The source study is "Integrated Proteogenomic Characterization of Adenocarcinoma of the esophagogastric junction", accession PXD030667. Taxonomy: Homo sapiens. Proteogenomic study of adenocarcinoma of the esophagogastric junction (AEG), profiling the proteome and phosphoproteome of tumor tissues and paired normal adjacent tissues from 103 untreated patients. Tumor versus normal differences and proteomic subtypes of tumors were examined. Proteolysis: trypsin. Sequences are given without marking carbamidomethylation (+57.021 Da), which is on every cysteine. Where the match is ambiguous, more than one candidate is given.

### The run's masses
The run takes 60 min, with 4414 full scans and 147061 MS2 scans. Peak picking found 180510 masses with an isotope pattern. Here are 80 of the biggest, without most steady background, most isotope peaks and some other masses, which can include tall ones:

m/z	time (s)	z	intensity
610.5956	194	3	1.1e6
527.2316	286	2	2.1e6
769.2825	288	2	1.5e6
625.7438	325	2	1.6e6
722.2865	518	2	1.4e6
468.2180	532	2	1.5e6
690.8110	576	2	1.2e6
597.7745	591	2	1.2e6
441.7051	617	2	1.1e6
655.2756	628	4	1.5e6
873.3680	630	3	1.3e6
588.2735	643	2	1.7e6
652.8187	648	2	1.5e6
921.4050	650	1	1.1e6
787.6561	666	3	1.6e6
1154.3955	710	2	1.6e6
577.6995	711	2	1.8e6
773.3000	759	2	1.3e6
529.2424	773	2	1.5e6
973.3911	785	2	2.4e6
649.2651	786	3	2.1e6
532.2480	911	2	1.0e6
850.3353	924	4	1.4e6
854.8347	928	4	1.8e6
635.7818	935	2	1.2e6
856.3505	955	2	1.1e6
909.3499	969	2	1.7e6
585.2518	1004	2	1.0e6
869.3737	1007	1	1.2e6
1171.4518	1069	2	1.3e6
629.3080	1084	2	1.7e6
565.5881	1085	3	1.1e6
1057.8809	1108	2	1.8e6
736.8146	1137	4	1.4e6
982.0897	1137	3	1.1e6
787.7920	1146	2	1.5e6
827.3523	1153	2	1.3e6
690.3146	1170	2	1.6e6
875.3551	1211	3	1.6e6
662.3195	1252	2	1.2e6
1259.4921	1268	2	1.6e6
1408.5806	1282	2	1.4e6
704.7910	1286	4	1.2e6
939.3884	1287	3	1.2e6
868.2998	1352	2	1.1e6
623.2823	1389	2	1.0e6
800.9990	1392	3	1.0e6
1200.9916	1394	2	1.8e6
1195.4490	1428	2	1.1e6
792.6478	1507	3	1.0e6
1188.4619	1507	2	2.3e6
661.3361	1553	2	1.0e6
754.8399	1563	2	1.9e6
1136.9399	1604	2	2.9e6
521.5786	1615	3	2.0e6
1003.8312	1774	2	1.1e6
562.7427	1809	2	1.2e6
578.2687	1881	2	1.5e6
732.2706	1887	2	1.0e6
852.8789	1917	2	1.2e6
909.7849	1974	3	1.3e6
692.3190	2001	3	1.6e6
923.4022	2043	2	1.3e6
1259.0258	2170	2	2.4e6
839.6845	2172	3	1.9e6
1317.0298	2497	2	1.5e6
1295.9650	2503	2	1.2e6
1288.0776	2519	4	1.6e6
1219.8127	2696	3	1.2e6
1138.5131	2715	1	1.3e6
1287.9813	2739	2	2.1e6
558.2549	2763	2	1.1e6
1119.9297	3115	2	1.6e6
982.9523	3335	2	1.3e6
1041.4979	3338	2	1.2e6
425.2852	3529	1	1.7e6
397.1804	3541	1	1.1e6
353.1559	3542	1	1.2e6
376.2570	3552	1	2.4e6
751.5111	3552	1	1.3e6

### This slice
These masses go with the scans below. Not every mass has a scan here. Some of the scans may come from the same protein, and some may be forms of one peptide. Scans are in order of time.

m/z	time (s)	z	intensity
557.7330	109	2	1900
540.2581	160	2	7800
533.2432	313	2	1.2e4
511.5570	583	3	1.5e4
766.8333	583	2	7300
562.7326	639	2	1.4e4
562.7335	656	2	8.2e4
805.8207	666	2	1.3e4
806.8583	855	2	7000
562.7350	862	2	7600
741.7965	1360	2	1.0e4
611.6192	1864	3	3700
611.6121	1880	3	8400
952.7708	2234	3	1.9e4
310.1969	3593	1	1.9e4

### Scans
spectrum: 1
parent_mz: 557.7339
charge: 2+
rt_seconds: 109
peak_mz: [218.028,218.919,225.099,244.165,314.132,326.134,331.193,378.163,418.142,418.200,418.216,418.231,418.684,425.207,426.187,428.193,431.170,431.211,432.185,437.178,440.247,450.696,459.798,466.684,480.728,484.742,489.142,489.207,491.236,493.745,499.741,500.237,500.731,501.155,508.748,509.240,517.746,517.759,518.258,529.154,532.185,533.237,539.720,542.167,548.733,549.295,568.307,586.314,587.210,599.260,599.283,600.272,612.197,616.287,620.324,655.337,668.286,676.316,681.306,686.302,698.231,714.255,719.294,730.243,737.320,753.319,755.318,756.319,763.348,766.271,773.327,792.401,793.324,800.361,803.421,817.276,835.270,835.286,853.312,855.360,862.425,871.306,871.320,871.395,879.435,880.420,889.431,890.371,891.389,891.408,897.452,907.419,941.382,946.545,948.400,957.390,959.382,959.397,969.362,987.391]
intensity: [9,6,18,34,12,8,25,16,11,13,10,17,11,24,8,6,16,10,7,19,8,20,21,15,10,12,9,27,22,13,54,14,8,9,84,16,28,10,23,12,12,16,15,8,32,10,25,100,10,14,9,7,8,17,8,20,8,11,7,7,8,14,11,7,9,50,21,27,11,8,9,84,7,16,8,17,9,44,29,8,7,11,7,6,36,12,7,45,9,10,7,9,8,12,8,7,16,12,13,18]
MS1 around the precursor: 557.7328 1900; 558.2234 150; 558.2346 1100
Likeliest peptide: HSHS[+79.9663]PASSPK 99%
Source protein: Junctophilin-1 (JPH1, Q9HDC5)
Explained peaks: b2 225.099 | y2 244.165 | y3 331.193 | y4 418.231 | b4-H3PO4 431.170 | y8-NH3^2 437.178 | y9^2 489.207 | p-H3PO4^2 508.748 | b4 529.154 | p-H2O^2 548.733 | y6-H2O 568.307 | y6 586.314 | b6-H3PO4 599.260 | y7-H3PO4 655.337 | b7-H3PO4 686.302 | y7 753.319 | b7-H2O 766.271 | b8-H3PO4 773.327 | y8-H3PO4 792.401 | b8-H2O 853.312 | b8 871.306 | y9-H3PO4 879.435 | y8 890.371 | y9-H2O 959.397

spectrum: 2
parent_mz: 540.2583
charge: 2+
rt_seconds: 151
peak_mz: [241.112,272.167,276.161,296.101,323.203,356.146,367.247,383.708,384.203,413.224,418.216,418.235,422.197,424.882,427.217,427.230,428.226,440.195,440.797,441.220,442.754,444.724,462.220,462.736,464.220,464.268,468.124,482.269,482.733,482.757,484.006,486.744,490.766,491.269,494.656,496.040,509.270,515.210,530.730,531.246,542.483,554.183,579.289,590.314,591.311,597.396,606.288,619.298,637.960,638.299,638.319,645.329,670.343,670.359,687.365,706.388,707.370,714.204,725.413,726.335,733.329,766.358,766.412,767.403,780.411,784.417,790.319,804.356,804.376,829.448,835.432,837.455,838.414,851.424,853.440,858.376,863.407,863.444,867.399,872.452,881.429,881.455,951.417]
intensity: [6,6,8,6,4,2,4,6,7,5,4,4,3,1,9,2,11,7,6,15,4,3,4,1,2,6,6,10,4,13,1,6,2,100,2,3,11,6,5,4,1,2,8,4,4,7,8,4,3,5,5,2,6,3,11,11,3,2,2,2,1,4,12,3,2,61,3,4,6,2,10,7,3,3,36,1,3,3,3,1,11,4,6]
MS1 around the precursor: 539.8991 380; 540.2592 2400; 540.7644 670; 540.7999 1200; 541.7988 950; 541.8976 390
Likeliest peptide: KS[+79.9663]PPKADEK 99%
Source protein: Peptidyl-prolyl cis-trans isomerase G (PPIG, Q13427)
Explained peaks: b2 296.101 | y7-H2O^2 383.708 | y7-NH3^2 384.203 | b8-H3PO4^2 418.216 | y8-H3PO4^2 427.230 | y4 462.220 | p-H3PO4^2 491.269 | internal-PPKAD 509.270 | p-H2O^2 531.246 | y5 590.314 | y6-NH3 670.343 | y6 687.365 | b7-H3PO4 706.388 | y7-H2O 766.412 | y7-NH3 767.403 | y7 784.417 | b7 804.356 | b8-H3PO4 835.432 | y8-H3PO4 853.440 | y8 951.417

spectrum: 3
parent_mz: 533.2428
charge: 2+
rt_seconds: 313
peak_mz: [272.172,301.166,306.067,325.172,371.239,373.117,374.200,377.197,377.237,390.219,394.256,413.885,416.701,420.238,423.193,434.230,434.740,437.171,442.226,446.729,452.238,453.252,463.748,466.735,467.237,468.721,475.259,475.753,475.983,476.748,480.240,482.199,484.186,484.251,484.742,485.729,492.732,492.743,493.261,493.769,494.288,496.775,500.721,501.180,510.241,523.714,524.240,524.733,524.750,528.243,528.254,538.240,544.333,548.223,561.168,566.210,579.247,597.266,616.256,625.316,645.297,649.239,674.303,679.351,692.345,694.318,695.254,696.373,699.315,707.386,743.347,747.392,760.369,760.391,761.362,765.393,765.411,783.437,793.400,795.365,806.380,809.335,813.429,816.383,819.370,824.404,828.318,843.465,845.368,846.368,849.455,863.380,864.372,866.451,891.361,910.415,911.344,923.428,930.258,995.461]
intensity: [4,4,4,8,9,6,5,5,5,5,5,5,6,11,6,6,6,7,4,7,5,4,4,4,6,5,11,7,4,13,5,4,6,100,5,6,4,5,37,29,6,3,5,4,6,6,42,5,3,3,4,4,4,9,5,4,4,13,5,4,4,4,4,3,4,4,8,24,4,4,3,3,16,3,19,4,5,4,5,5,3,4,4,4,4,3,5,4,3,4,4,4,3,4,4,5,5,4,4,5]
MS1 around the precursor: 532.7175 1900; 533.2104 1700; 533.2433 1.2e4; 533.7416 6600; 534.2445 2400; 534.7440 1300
Likeliest peptide: ENQRS[+79.9663]PVR 60%
Source protein: Peptidyl-prolyl cis-trans isomerase G (PPIG, Q13427), if the peptide is right
Explained peaks: y3 371.239 | y7^2 468.721 | p-H3PO4^2 484.251 | b4-H2O 510.241 | p-H2O^2 524.240 | p-NH3^2 524.733 | b4 528.254 | y4 538.240 | internal-NQRS[+79.9663] 566.210 | b5-H3PO4 597.266 | b6-H3PO4 694.318 | b5 695.254 | b7-H3PO4 793.400 | a7 863.380 | b7 891.361

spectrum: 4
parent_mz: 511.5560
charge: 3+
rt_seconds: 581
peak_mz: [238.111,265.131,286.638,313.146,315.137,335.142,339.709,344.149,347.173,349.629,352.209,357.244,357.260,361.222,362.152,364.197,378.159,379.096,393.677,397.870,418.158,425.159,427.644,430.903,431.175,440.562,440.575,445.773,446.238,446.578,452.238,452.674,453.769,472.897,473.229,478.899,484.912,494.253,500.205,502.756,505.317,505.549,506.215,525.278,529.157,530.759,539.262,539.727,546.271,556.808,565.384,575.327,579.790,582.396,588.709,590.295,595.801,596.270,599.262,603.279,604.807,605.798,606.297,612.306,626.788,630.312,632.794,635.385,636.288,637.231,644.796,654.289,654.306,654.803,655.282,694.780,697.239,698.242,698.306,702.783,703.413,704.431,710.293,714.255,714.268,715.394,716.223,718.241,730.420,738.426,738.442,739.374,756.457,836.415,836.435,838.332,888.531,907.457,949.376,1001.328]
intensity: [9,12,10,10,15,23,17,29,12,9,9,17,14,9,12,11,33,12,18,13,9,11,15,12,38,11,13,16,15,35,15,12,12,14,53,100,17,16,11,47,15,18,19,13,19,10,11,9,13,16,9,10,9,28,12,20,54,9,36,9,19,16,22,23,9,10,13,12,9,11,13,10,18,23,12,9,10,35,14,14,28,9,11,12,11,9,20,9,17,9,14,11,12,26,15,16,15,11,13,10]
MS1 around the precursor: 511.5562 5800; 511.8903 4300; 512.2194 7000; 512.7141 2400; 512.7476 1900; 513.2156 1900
Compared with scan 1, this peptide measures about 418.19 Da heavier. Recurring here: scan 1's b4. Shifted by that mass, divided by the ion's charge: scan 1's y4 to 836.435 (y7 here), y9^2 to 698.306 (y12^2 here).
Likeliest peptide: HSHS[+79.9663]PASS[+79.9663]PKPLK 85%; else HSHS[+79.9663]PAS[+79.9663]SPKPLK 10%
Source protein: Junctophilin-1 (JPH1, Q9HDC5)
Explained peaks under the best match: b3-H2O 344.149 | y3 357.244 | b3 362.152 | b4-H3PO4 431.175 | y9-H3PO4^2 453.769 | p-H3PO4^3 478.899 | y9-NH3^2 494.253 | y9^2 502.756 | p-H2O^3 505.549 | b4 529.157 | b10-H3PO4^2 539.727 | y5 582.396 | b10^2 588.709 | b6-H3PO4 599.262 | y11-H3PO4^2 605.798 | y11-H3PO4^2+i 606.297 | b11^2 637.231 | b12-H3PO4^2 644.796 | y11^2 654.803 | b6 697.239 | y12^2 698.306 | y7-H3PO4 738.442 | y7 836.435 | y8 907.457

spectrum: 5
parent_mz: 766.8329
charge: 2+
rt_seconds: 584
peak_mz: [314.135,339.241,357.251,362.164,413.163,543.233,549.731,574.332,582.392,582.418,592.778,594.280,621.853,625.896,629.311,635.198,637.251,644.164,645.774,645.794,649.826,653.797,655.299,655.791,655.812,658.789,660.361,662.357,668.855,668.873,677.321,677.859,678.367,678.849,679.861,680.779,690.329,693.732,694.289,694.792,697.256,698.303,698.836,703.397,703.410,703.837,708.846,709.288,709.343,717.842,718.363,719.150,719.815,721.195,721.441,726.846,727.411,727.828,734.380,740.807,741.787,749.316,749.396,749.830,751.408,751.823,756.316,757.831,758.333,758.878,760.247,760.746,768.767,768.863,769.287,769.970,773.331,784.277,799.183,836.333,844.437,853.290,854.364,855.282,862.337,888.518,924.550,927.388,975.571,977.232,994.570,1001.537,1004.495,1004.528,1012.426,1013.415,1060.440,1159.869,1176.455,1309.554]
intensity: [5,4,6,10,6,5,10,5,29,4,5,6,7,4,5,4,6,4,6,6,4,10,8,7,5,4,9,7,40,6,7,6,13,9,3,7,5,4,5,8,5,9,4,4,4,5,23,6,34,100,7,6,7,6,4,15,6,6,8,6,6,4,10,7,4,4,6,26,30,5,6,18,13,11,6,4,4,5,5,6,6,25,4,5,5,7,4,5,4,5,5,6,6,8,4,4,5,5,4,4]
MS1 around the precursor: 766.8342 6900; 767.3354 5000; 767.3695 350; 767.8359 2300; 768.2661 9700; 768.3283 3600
The same neutral mass as scan 4, in a different charge state and at about the same time. The peaks in common include that scan's b6, y3, y5 and y12^2.
Likeliest peptide: HSHS[+79.9663]PASS[+79.9663]PKPLK 95%
Source protein: Junctophilin-1 (JPH1, Q9HDC5)
Explained peaks: y3-H2O 339.241 | y3 357.251 | b3 362.164 | y5 582.392 | b11^2 637.251 | y11-H2O^2 645.794 | b6 697.256 | y12^2 698.303 | p-H3PO4^2 717.842 | y6 749.396 | p-H2O^2 757.831 | p-NH3^2 758.333 | b7 784.277 | b8-H3PO4 853.290 | y9 1004.528

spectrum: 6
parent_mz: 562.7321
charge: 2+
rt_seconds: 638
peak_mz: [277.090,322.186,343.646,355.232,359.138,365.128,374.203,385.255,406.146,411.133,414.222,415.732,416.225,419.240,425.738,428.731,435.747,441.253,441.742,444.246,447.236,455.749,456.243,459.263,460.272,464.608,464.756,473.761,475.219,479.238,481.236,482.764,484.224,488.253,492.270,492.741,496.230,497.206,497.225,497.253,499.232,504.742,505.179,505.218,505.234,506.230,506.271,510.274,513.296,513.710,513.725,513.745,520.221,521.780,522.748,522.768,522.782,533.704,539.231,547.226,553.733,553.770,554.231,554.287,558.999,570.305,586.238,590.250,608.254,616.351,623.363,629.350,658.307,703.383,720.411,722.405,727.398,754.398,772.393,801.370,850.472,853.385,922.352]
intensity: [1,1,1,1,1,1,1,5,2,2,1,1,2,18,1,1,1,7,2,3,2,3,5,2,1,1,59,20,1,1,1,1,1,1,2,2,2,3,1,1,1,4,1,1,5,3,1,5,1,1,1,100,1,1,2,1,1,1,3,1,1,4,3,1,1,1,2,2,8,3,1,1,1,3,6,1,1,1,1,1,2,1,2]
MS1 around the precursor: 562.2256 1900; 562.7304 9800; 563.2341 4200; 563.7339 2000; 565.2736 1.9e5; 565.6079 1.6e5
Likeliest peptide: S[+79.9663]RSKS[+79.9663]PFR 99%
Source protein: RNA-binding protein 39 (RBM39, Q14498)
Explained peaks: y2 322.186 | b3 411.133 | y3 419.240 | b4-H3PO4 441.253 | y7^2 479.238 | y4-H3PO4 488.253 | p-H3PO4^2 513.745 | b4 539.231 | p-H2O^2 553.733 | p-NH3^2 554.231 | y4 586.238 | b5-H3PO4 608.254 | y5-H3PO4 616.351 | y6-H3PO4 703.383 | y6 801.370

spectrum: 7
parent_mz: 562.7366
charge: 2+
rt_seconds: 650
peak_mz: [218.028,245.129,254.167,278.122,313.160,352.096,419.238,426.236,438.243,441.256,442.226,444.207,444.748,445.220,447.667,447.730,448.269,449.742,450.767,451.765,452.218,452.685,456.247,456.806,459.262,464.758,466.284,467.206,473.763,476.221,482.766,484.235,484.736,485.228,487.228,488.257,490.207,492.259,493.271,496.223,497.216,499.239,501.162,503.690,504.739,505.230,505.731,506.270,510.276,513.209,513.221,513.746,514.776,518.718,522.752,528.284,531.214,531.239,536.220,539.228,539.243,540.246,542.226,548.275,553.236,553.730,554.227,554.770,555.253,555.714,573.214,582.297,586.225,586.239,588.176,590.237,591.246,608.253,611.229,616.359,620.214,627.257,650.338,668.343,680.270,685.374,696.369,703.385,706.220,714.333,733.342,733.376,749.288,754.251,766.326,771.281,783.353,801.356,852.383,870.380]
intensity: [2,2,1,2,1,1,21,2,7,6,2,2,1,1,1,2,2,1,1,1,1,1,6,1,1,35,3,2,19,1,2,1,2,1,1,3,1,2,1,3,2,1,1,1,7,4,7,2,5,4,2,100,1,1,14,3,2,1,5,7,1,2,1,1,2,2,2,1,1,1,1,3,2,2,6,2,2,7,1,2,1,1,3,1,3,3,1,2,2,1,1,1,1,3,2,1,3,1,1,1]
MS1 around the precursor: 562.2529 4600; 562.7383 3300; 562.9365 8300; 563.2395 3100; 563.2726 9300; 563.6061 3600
Same precursor as scan 6 and at about the same time. Shared peaks include scan 6's b4, y3, y4 and y6.
Likeliest peptide: S[+79.9663]RSKS[+79.9663]PFR 95%
Source protein: RNA-binding protein 39 (RBM39, Q14498)
Explained peaks: internal-PF 245.129 | b3-H3PO4 313.160 | y3 419.238 | b4-H3PO4 441.256 | y4-H3PO4 488.257 | p-H3PO4^2 513.746 | b4 539.228 | p-H2O^2 553.730 | p-NH3^2 554.227 | y4 586.239 | b5-H3PO4 608.253 | y5-H3PO4 616.359 | y6-H3PO4 703.385 | b5 706.220 | y5 714.333 | y6-H2O 783.353 | y6 801.356 | b7-H3PO4 852.383

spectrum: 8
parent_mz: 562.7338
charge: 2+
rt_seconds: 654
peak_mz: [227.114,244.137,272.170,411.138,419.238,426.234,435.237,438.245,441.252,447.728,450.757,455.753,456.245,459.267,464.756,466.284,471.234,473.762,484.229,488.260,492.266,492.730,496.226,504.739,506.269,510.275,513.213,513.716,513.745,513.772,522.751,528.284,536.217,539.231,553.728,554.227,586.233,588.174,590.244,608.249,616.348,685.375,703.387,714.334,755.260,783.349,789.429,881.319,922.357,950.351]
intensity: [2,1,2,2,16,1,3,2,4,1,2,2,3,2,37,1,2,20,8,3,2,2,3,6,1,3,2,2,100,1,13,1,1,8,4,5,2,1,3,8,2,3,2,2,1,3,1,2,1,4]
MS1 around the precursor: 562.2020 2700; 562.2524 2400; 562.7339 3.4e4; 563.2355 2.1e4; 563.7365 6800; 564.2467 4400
The same precursor as scan 6 and at about the same time. A modification may sit on another residue here, which would move the fragments between the two sites. Recurring here: that scan's b3, b4, y3 and y4.
Likeliest peptide: SRS[+79.9663]KS[+79.9663]PFR 98%
Source protein: RNA-binding protein 39 (RBM39, Q14498)
Explained peaks: b2-NH3 227.114 | b2 244.137 | b3 411.138 | y3 419.238 | b4-H3PO4 441.252 | y4-H3PO4 488.260 | p-H3PO4^2 513.745 | b4 539.231 | p-H2O^2 553.728 | p-NH3^2 554.227 | y4 586.233 | b5-H3PO4 608.249 | y5-H3PO4 616.348 | y5 714.334 | y6-H3PO4 783.349 | y6 881.319 | a7 922.357 | b7 950.351

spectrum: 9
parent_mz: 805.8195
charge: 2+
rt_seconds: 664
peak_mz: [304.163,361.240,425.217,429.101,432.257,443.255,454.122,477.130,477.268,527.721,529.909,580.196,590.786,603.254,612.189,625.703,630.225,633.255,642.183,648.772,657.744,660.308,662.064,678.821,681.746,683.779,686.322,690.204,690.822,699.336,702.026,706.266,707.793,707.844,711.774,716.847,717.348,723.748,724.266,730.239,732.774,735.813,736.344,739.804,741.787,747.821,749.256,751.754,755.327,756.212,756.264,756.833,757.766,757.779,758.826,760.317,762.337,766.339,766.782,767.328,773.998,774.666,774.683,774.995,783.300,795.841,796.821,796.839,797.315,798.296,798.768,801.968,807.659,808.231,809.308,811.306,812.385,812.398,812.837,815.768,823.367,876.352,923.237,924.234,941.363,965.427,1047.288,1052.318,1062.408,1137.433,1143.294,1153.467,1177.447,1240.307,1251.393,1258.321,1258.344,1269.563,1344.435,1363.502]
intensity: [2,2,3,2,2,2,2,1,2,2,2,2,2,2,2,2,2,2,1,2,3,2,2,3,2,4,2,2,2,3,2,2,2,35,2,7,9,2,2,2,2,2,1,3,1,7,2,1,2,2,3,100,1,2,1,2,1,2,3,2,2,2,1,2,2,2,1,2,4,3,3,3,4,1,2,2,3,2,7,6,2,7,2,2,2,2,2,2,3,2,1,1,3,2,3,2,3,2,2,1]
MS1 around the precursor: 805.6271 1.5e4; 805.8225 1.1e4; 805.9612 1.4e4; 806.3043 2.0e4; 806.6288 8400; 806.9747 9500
Likeliest peptide: AQS[+79.9663]RS[+79.9663]RECDITK 30%
Source protein: Peptidyl-prolyl cis-trans isomerase G (PPIG, Q13427), if the peptide is right
Explained peaks: y3 361.240 | b4-H3PO4 425.217 | b9^2 625.703 | b10-H3PO4^2 633.255 | b11-H3PO4^2 683.779 | b5 690.204 | y10^2 706.266 | b11-NH3^2 724.266 | b11^2 732.774 | p-H3PO4^2 756.833 | p-H2O^2 796.821 | p-NH3^2 797.315 | b10 1363.502

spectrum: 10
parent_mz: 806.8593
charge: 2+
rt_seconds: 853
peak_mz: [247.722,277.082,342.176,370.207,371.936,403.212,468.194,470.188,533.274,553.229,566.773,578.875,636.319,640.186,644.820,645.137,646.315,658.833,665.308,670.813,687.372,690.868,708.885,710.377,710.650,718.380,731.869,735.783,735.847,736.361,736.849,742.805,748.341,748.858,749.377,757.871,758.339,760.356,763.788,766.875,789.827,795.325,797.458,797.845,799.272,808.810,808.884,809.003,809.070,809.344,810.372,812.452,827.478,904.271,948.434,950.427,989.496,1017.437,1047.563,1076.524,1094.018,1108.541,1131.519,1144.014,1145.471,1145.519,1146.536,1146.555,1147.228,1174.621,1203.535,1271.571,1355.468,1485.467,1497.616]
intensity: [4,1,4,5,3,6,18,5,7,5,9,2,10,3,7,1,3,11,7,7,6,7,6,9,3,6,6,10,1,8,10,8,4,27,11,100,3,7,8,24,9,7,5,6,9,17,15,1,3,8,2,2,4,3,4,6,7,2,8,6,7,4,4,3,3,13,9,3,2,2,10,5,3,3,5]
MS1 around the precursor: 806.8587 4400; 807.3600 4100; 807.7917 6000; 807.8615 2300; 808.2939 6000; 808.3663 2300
Likeliest peptide: KGTT[+79.9663]PPRSPEAS[+79.9663]PK 65%; else KGT[+79.9663]TPPRSPEAS[+79.9663]PK 20%
Source protein: Junctophilin-1 (JPH1, Q9HDC5)
Explained peaks under the best match: b4-H3PO4 370.207 | b4 468.194 | y12-H3PO4^2 665.308 | y13^2 742.805 | p-H3PO4^2 757.871 | y7 795.325 | p-H2O^2 797.845 | y10-H3PO4 1047.563 | b10 1131.519 | y10 1145.519 | b12-H3PO4 1271.571

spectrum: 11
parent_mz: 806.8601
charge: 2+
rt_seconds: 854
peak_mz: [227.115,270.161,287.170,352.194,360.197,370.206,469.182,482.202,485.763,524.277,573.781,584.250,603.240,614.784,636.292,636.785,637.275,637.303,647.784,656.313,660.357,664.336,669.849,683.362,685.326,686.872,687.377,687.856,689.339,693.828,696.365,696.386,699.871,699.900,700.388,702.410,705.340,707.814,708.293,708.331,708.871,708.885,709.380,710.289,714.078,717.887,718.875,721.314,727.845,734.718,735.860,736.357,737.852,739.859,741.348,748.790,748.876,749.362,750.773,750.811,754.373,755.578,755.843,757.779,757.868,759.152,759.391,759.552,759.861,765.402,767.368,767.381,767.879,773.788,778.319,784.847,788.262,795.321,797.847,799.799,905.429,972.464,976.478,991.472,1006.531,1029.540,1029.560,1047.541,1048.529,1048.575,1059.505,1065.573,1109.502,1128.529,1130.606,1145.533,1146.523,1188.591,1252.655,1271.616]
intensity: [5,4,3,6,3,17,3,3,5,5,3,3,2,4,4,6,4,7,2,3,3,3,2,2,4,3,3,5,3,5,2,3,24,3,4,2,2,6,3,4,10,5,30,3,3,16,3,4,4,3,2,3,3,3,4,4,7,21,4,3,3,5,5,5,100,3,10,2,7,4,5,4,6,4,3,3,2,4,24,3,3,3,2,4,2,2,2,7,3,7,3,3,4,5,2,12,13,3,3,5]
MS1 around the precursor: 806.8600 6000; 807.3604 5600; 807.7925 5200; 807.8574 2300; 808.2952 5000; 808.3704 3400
Likeliest peptide: KGTT[+79.9663]PPRSPEAS[+79.9663]PK 98%
Source protein: Junctophilin-1 (JPH1, Q9HDC5)
Explained peaks: b3 287.170 | b4-H3PO4 370.206 | y4 482.202 | y10-H3PO4^2 524.277 | y11-H3PO4^2 614.784 | b12-H3PO4^2 636.292 | internal-PPRSPE 664.336 | y13-H3PO4^2 693.828 | y6 708.293 | p-H3PO4^2 757.868 | y7 795.321 | p-H2O^2 797.847 | b8 905.429 | y10-H3PO4 1047.541 | y10-NH3 1128.529 | y10 1145.533

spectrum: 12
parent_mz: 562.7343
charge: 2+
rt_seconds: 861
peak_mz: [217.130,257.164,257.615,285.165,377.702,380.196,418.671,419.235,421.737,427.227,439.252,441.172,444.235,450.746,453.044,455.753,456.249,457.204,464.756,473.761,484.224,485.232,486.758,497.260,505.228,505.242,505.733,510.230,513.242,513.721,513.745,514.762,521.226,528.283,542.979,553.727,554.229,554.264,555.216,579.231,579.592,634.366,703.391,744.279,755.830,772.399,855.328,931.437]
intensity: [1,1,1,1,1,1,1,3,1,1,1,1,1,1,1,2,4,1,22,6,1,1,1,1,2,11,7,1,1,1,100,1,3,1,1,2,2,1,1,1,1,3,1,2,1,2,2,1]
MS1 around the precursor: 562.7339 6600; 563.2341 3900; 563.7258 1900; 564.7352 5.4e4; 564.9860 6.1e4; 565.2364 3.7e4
Likeliest peptide: S[+79.9663]RS[+79.9663]KSPFR 90%; else S[+79.9663]RSKS[+79.9663]PFR 5%
Source protein: RNA-binding protein 39 (RBM39, Q14498)
Explained peaks under the best match: y3 419.235 | p-H3PO4^2 513.745 | b4-H3PO4 521.226 | p-H2O^2 553.727 | p-NH3^2 554.229 | y5 634.366 | y6-H3PO4 703.391

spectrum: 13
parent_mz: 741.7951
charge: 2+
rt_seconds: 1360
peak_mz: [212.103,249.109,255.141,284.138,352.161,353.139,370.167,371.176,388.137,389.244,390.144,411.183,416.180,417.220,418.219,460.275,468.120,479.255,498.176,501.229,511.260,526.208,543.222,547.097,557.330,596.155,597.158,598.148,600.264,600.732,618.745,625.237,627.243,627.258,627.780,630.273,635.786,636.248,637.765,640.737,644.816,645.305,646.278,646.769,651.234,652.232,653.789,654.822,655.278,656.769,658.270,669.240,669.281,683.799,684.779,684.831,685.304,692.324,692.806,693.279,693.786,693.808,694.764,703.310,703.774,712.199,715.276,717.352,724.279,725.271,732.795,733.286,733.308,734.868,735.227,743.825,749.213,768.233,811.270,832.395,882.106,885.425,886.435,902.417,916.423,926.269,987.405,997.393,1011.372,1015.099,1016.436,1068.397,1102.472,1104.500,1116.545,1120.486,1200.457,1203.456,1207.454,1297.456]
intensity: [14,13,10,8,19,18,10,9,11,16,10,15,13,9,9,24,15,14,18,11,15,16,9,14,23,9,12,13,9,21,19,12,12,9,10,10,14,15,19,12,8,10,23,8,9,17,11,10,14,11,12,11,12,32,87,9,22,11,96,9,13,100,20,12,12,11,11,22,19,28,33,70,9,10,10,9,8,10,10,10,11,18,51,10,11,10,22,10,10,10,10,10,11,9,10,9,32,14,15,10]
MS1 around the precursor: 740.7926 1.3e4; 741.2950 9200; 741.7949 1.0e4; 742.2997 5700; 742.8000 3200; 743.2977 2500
Likeliest peptide: NPAS[+79.9663]NDSCPALEK 70%; else NPASNDS[+79.9663]CPALEK 30%
Source protein: Junctophilin-1 (JPH1, Q9HDC5)
Explained peaks under the best match: b2 212.103 | a3 255.141 | b4-H3PO4 352.161 | y3 389.244 | y4 460.275 | y5 557.330 | y10^2 600.732 | y11-H2O^2 627.243 | y12-H3PO4^2 635.786 | y11^2 636.248 | y12^2 684.779 | p-H3PO4^2 692.806 | y6 717.352 | p-H2O^2 732.795 | p-NH3^2 733.286 | b7-NH3 749.213 | b8 926.269 | y9-NH3 1016.436 | y10-H3PO4 1102.472 | y10 1200.457 | b11 1207.454

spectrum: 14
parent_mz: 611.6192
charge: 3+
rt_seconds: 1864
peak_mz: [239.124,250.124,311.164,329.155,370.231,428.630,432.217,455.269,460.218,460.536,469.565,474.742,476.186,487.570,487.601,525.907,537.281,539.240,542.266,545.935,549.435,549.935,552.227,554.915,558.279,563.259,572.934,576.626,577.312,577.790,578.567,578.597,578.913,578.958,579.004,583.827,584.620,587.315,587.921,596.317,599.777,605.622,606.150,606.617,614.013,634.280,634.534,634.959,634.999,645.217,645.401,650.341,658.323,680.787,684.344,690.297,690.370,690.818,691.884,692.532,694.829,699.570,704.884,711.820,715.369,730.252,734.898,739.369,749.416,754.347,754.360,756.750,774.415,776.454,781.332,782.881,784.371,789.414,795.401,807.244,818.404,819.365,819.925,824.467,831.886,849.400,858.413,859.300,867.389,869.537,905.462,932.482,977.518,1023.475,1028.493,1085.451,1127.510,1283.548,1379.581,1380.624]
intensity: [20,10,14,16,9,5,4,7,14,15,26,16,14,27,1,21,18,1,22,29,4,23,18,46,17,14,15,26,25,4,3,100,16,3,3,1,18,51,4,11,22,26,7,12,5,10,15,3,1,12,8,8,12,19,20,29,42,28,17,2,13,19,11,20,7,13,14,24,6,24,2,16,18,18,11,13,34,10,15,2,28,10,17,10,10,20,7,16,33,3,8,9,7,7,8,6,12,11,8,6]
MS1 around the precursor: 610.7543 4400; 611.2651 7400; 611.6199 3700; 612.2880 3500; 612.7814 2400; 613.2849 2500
Likeliest peptide: VPEKPPTPKESPHFY[+79.9663] 75%; else VPEKPPTPKES[+79.9663]PHFY 10%
Source protein: Junctophilin-1 (JPH1, Q9HDC5)
Explained peaks under the best match: y14^3 578.597 | p-H3PO4^3 578.958 | b11-NH3^2 587.315 | p-H2O^3 605.622 | y11^2 690.297 | y5 730.252 | b7 749.416 | y12^2 754.347 | y6 859.300 | y14^2 867.389 | y11 1379.581

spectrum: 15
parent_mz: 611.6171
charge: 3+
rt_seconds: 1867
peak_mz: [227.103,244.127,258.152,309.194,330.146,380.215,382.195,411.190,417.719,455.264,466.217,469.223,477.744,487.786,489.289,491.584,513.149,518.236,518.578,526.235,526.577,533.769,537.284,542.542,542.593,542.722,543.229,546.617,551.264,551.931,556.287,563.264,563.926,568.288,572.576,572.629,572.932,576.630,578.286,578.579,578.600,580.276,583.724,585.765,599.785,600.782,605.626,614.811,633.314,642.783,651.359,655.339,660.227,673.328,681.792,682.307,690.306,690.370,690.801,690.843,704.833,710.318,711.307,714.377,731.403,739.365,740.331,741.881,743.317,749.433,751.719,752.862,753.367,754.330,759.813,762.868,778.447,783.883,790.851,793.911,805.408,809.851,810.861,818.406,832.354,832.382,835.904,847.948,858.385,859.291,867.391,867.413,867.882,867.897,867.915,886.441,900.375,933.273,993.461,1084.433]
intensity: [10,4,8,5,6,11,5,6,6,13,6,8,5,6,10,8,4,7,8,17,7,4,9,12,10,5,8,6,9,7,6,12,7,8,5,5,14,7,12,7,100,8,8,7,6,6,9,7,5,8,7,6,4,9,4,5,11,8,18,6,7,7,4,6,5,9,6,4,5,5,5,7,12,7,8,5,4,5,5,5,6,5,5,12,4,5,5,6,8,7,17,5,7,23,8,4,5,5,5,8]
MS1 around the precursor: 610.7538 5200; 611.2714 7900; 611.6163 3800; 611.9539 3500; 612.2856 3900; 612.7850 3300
Likeliest peptide: unknown

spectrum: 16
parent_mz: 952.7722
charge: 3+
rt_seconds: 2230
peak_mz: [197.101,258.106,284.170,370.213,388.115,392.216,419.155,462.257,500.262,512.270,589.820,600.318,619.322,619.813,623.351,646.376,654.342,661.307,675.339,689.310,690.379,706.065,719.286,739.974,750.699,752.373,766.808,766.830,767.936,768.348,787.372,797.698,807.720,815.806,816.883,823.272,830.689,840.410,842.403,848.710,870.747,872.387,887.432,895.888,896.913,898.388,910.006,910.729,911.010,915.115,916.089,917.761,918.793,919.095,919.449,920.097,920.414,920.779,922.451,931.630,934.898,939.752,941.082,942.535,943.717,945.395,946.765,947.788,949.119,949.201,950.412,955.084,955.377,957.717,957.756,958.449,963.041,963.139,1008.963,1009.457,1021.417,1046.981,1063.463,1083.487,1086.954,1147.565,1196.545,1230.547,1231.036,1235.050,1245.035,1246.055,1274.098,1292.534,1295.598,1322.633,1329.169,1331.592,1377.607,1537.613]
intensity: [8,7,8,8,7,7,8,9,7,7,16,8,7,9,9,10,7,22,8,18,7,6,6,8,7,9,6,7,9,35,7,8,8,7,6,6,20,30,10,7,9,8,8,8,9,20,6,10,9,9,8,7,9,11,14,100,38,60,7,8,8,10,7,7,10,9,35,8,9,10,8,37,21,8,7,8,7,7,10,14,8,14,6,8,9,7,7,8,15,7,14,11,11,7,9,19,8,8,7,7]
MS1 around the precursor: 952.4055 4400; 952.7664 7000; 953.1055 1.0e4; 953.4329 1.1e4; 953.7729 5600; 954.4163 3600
Likeliest peptide: VPAEGSEGLPESHSGTPGY[+79.9663]LTSPELHK 55%; else VPAEGSEGLPESHSGTPGYLTS[+79.9663]PELHK 25%; else VPAEGSEGLPESHSGTPGYLT[+79.9663]SPELHK 5%
Source protein: Ectopic P granules protein 5 homolog (EPG5, Q9HCE0)
Explained peaks under the best match: internal-AEG 258.106 | y2 284.170 | y5 623.351 | y11^2 661.307 | b14^2 689.310 | b16^2 768.348 | b17^2 816.883 | b9 840.410 | b10-H2O 919.449 | p-H3PO4^3 920.097 | p-H2O^3 946.765 | y18^2 1008.963 | y18^2+i 1009.457 | b24^2 1230.547 | b14 1377.607

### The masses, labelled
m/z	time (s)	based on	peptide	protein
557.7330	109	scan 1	HSHS[+79.9663]PASSPK	JPH1
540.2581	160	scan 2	KS[+79.9663]PPKADEK	PPIG
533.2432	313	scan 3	ENQRS[+79.9663]PVR (uncertain)	PPIG, if the peptide is right
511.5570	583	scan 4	HSHS[+79.9663]PASS[+79.9663]PKPLK (site uncertain)	JPH1
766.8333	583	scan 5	HSHS[+79.9663]PASS[+79.9663]PKPLK	JPH1
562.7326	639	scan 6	S[+79.9663]RSKS[+79.9663]PFR	RBM39
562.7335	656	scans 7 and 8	SRS[+79.9663]KS[+79.9663]PFR	RBM39
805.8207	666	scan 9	AQS[+79.9663]RS[+79.9663]RECDITK (only a guess)	PPIG, if the peptide is right
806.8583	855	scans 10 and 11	KGTT[+79.9663]PPRSPEAS[+79.9663]PK	JPH1
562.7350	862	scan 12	S[+79.9663]RS[+79.9663]KSPFR (site uncertain)	RBM39
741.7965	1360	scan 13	NPAS[+79.9663]NDSCPALEK (site uncertain)	JPH1
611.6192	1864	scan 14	VPEKPPTPKESPHFY[+79.9663] (site uncertain)	JPH1
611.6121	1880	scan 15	no label	-
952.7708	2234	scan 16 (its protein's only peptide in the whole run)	VPAEGSEGLPESHSGTPGY[+79.9663]LTSPELHK (site uncertain)	EPG5 (rests on one peptide)
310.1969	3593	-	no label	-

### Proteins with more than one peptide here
- Scans 1, 4, 5, 10, 11, 13 and 14: 5 peptides of Junctophilin-1 (JPH1, Q9HDC5). These scans cover residues 442-456, 458-484 and 619-631 of its 661 residues.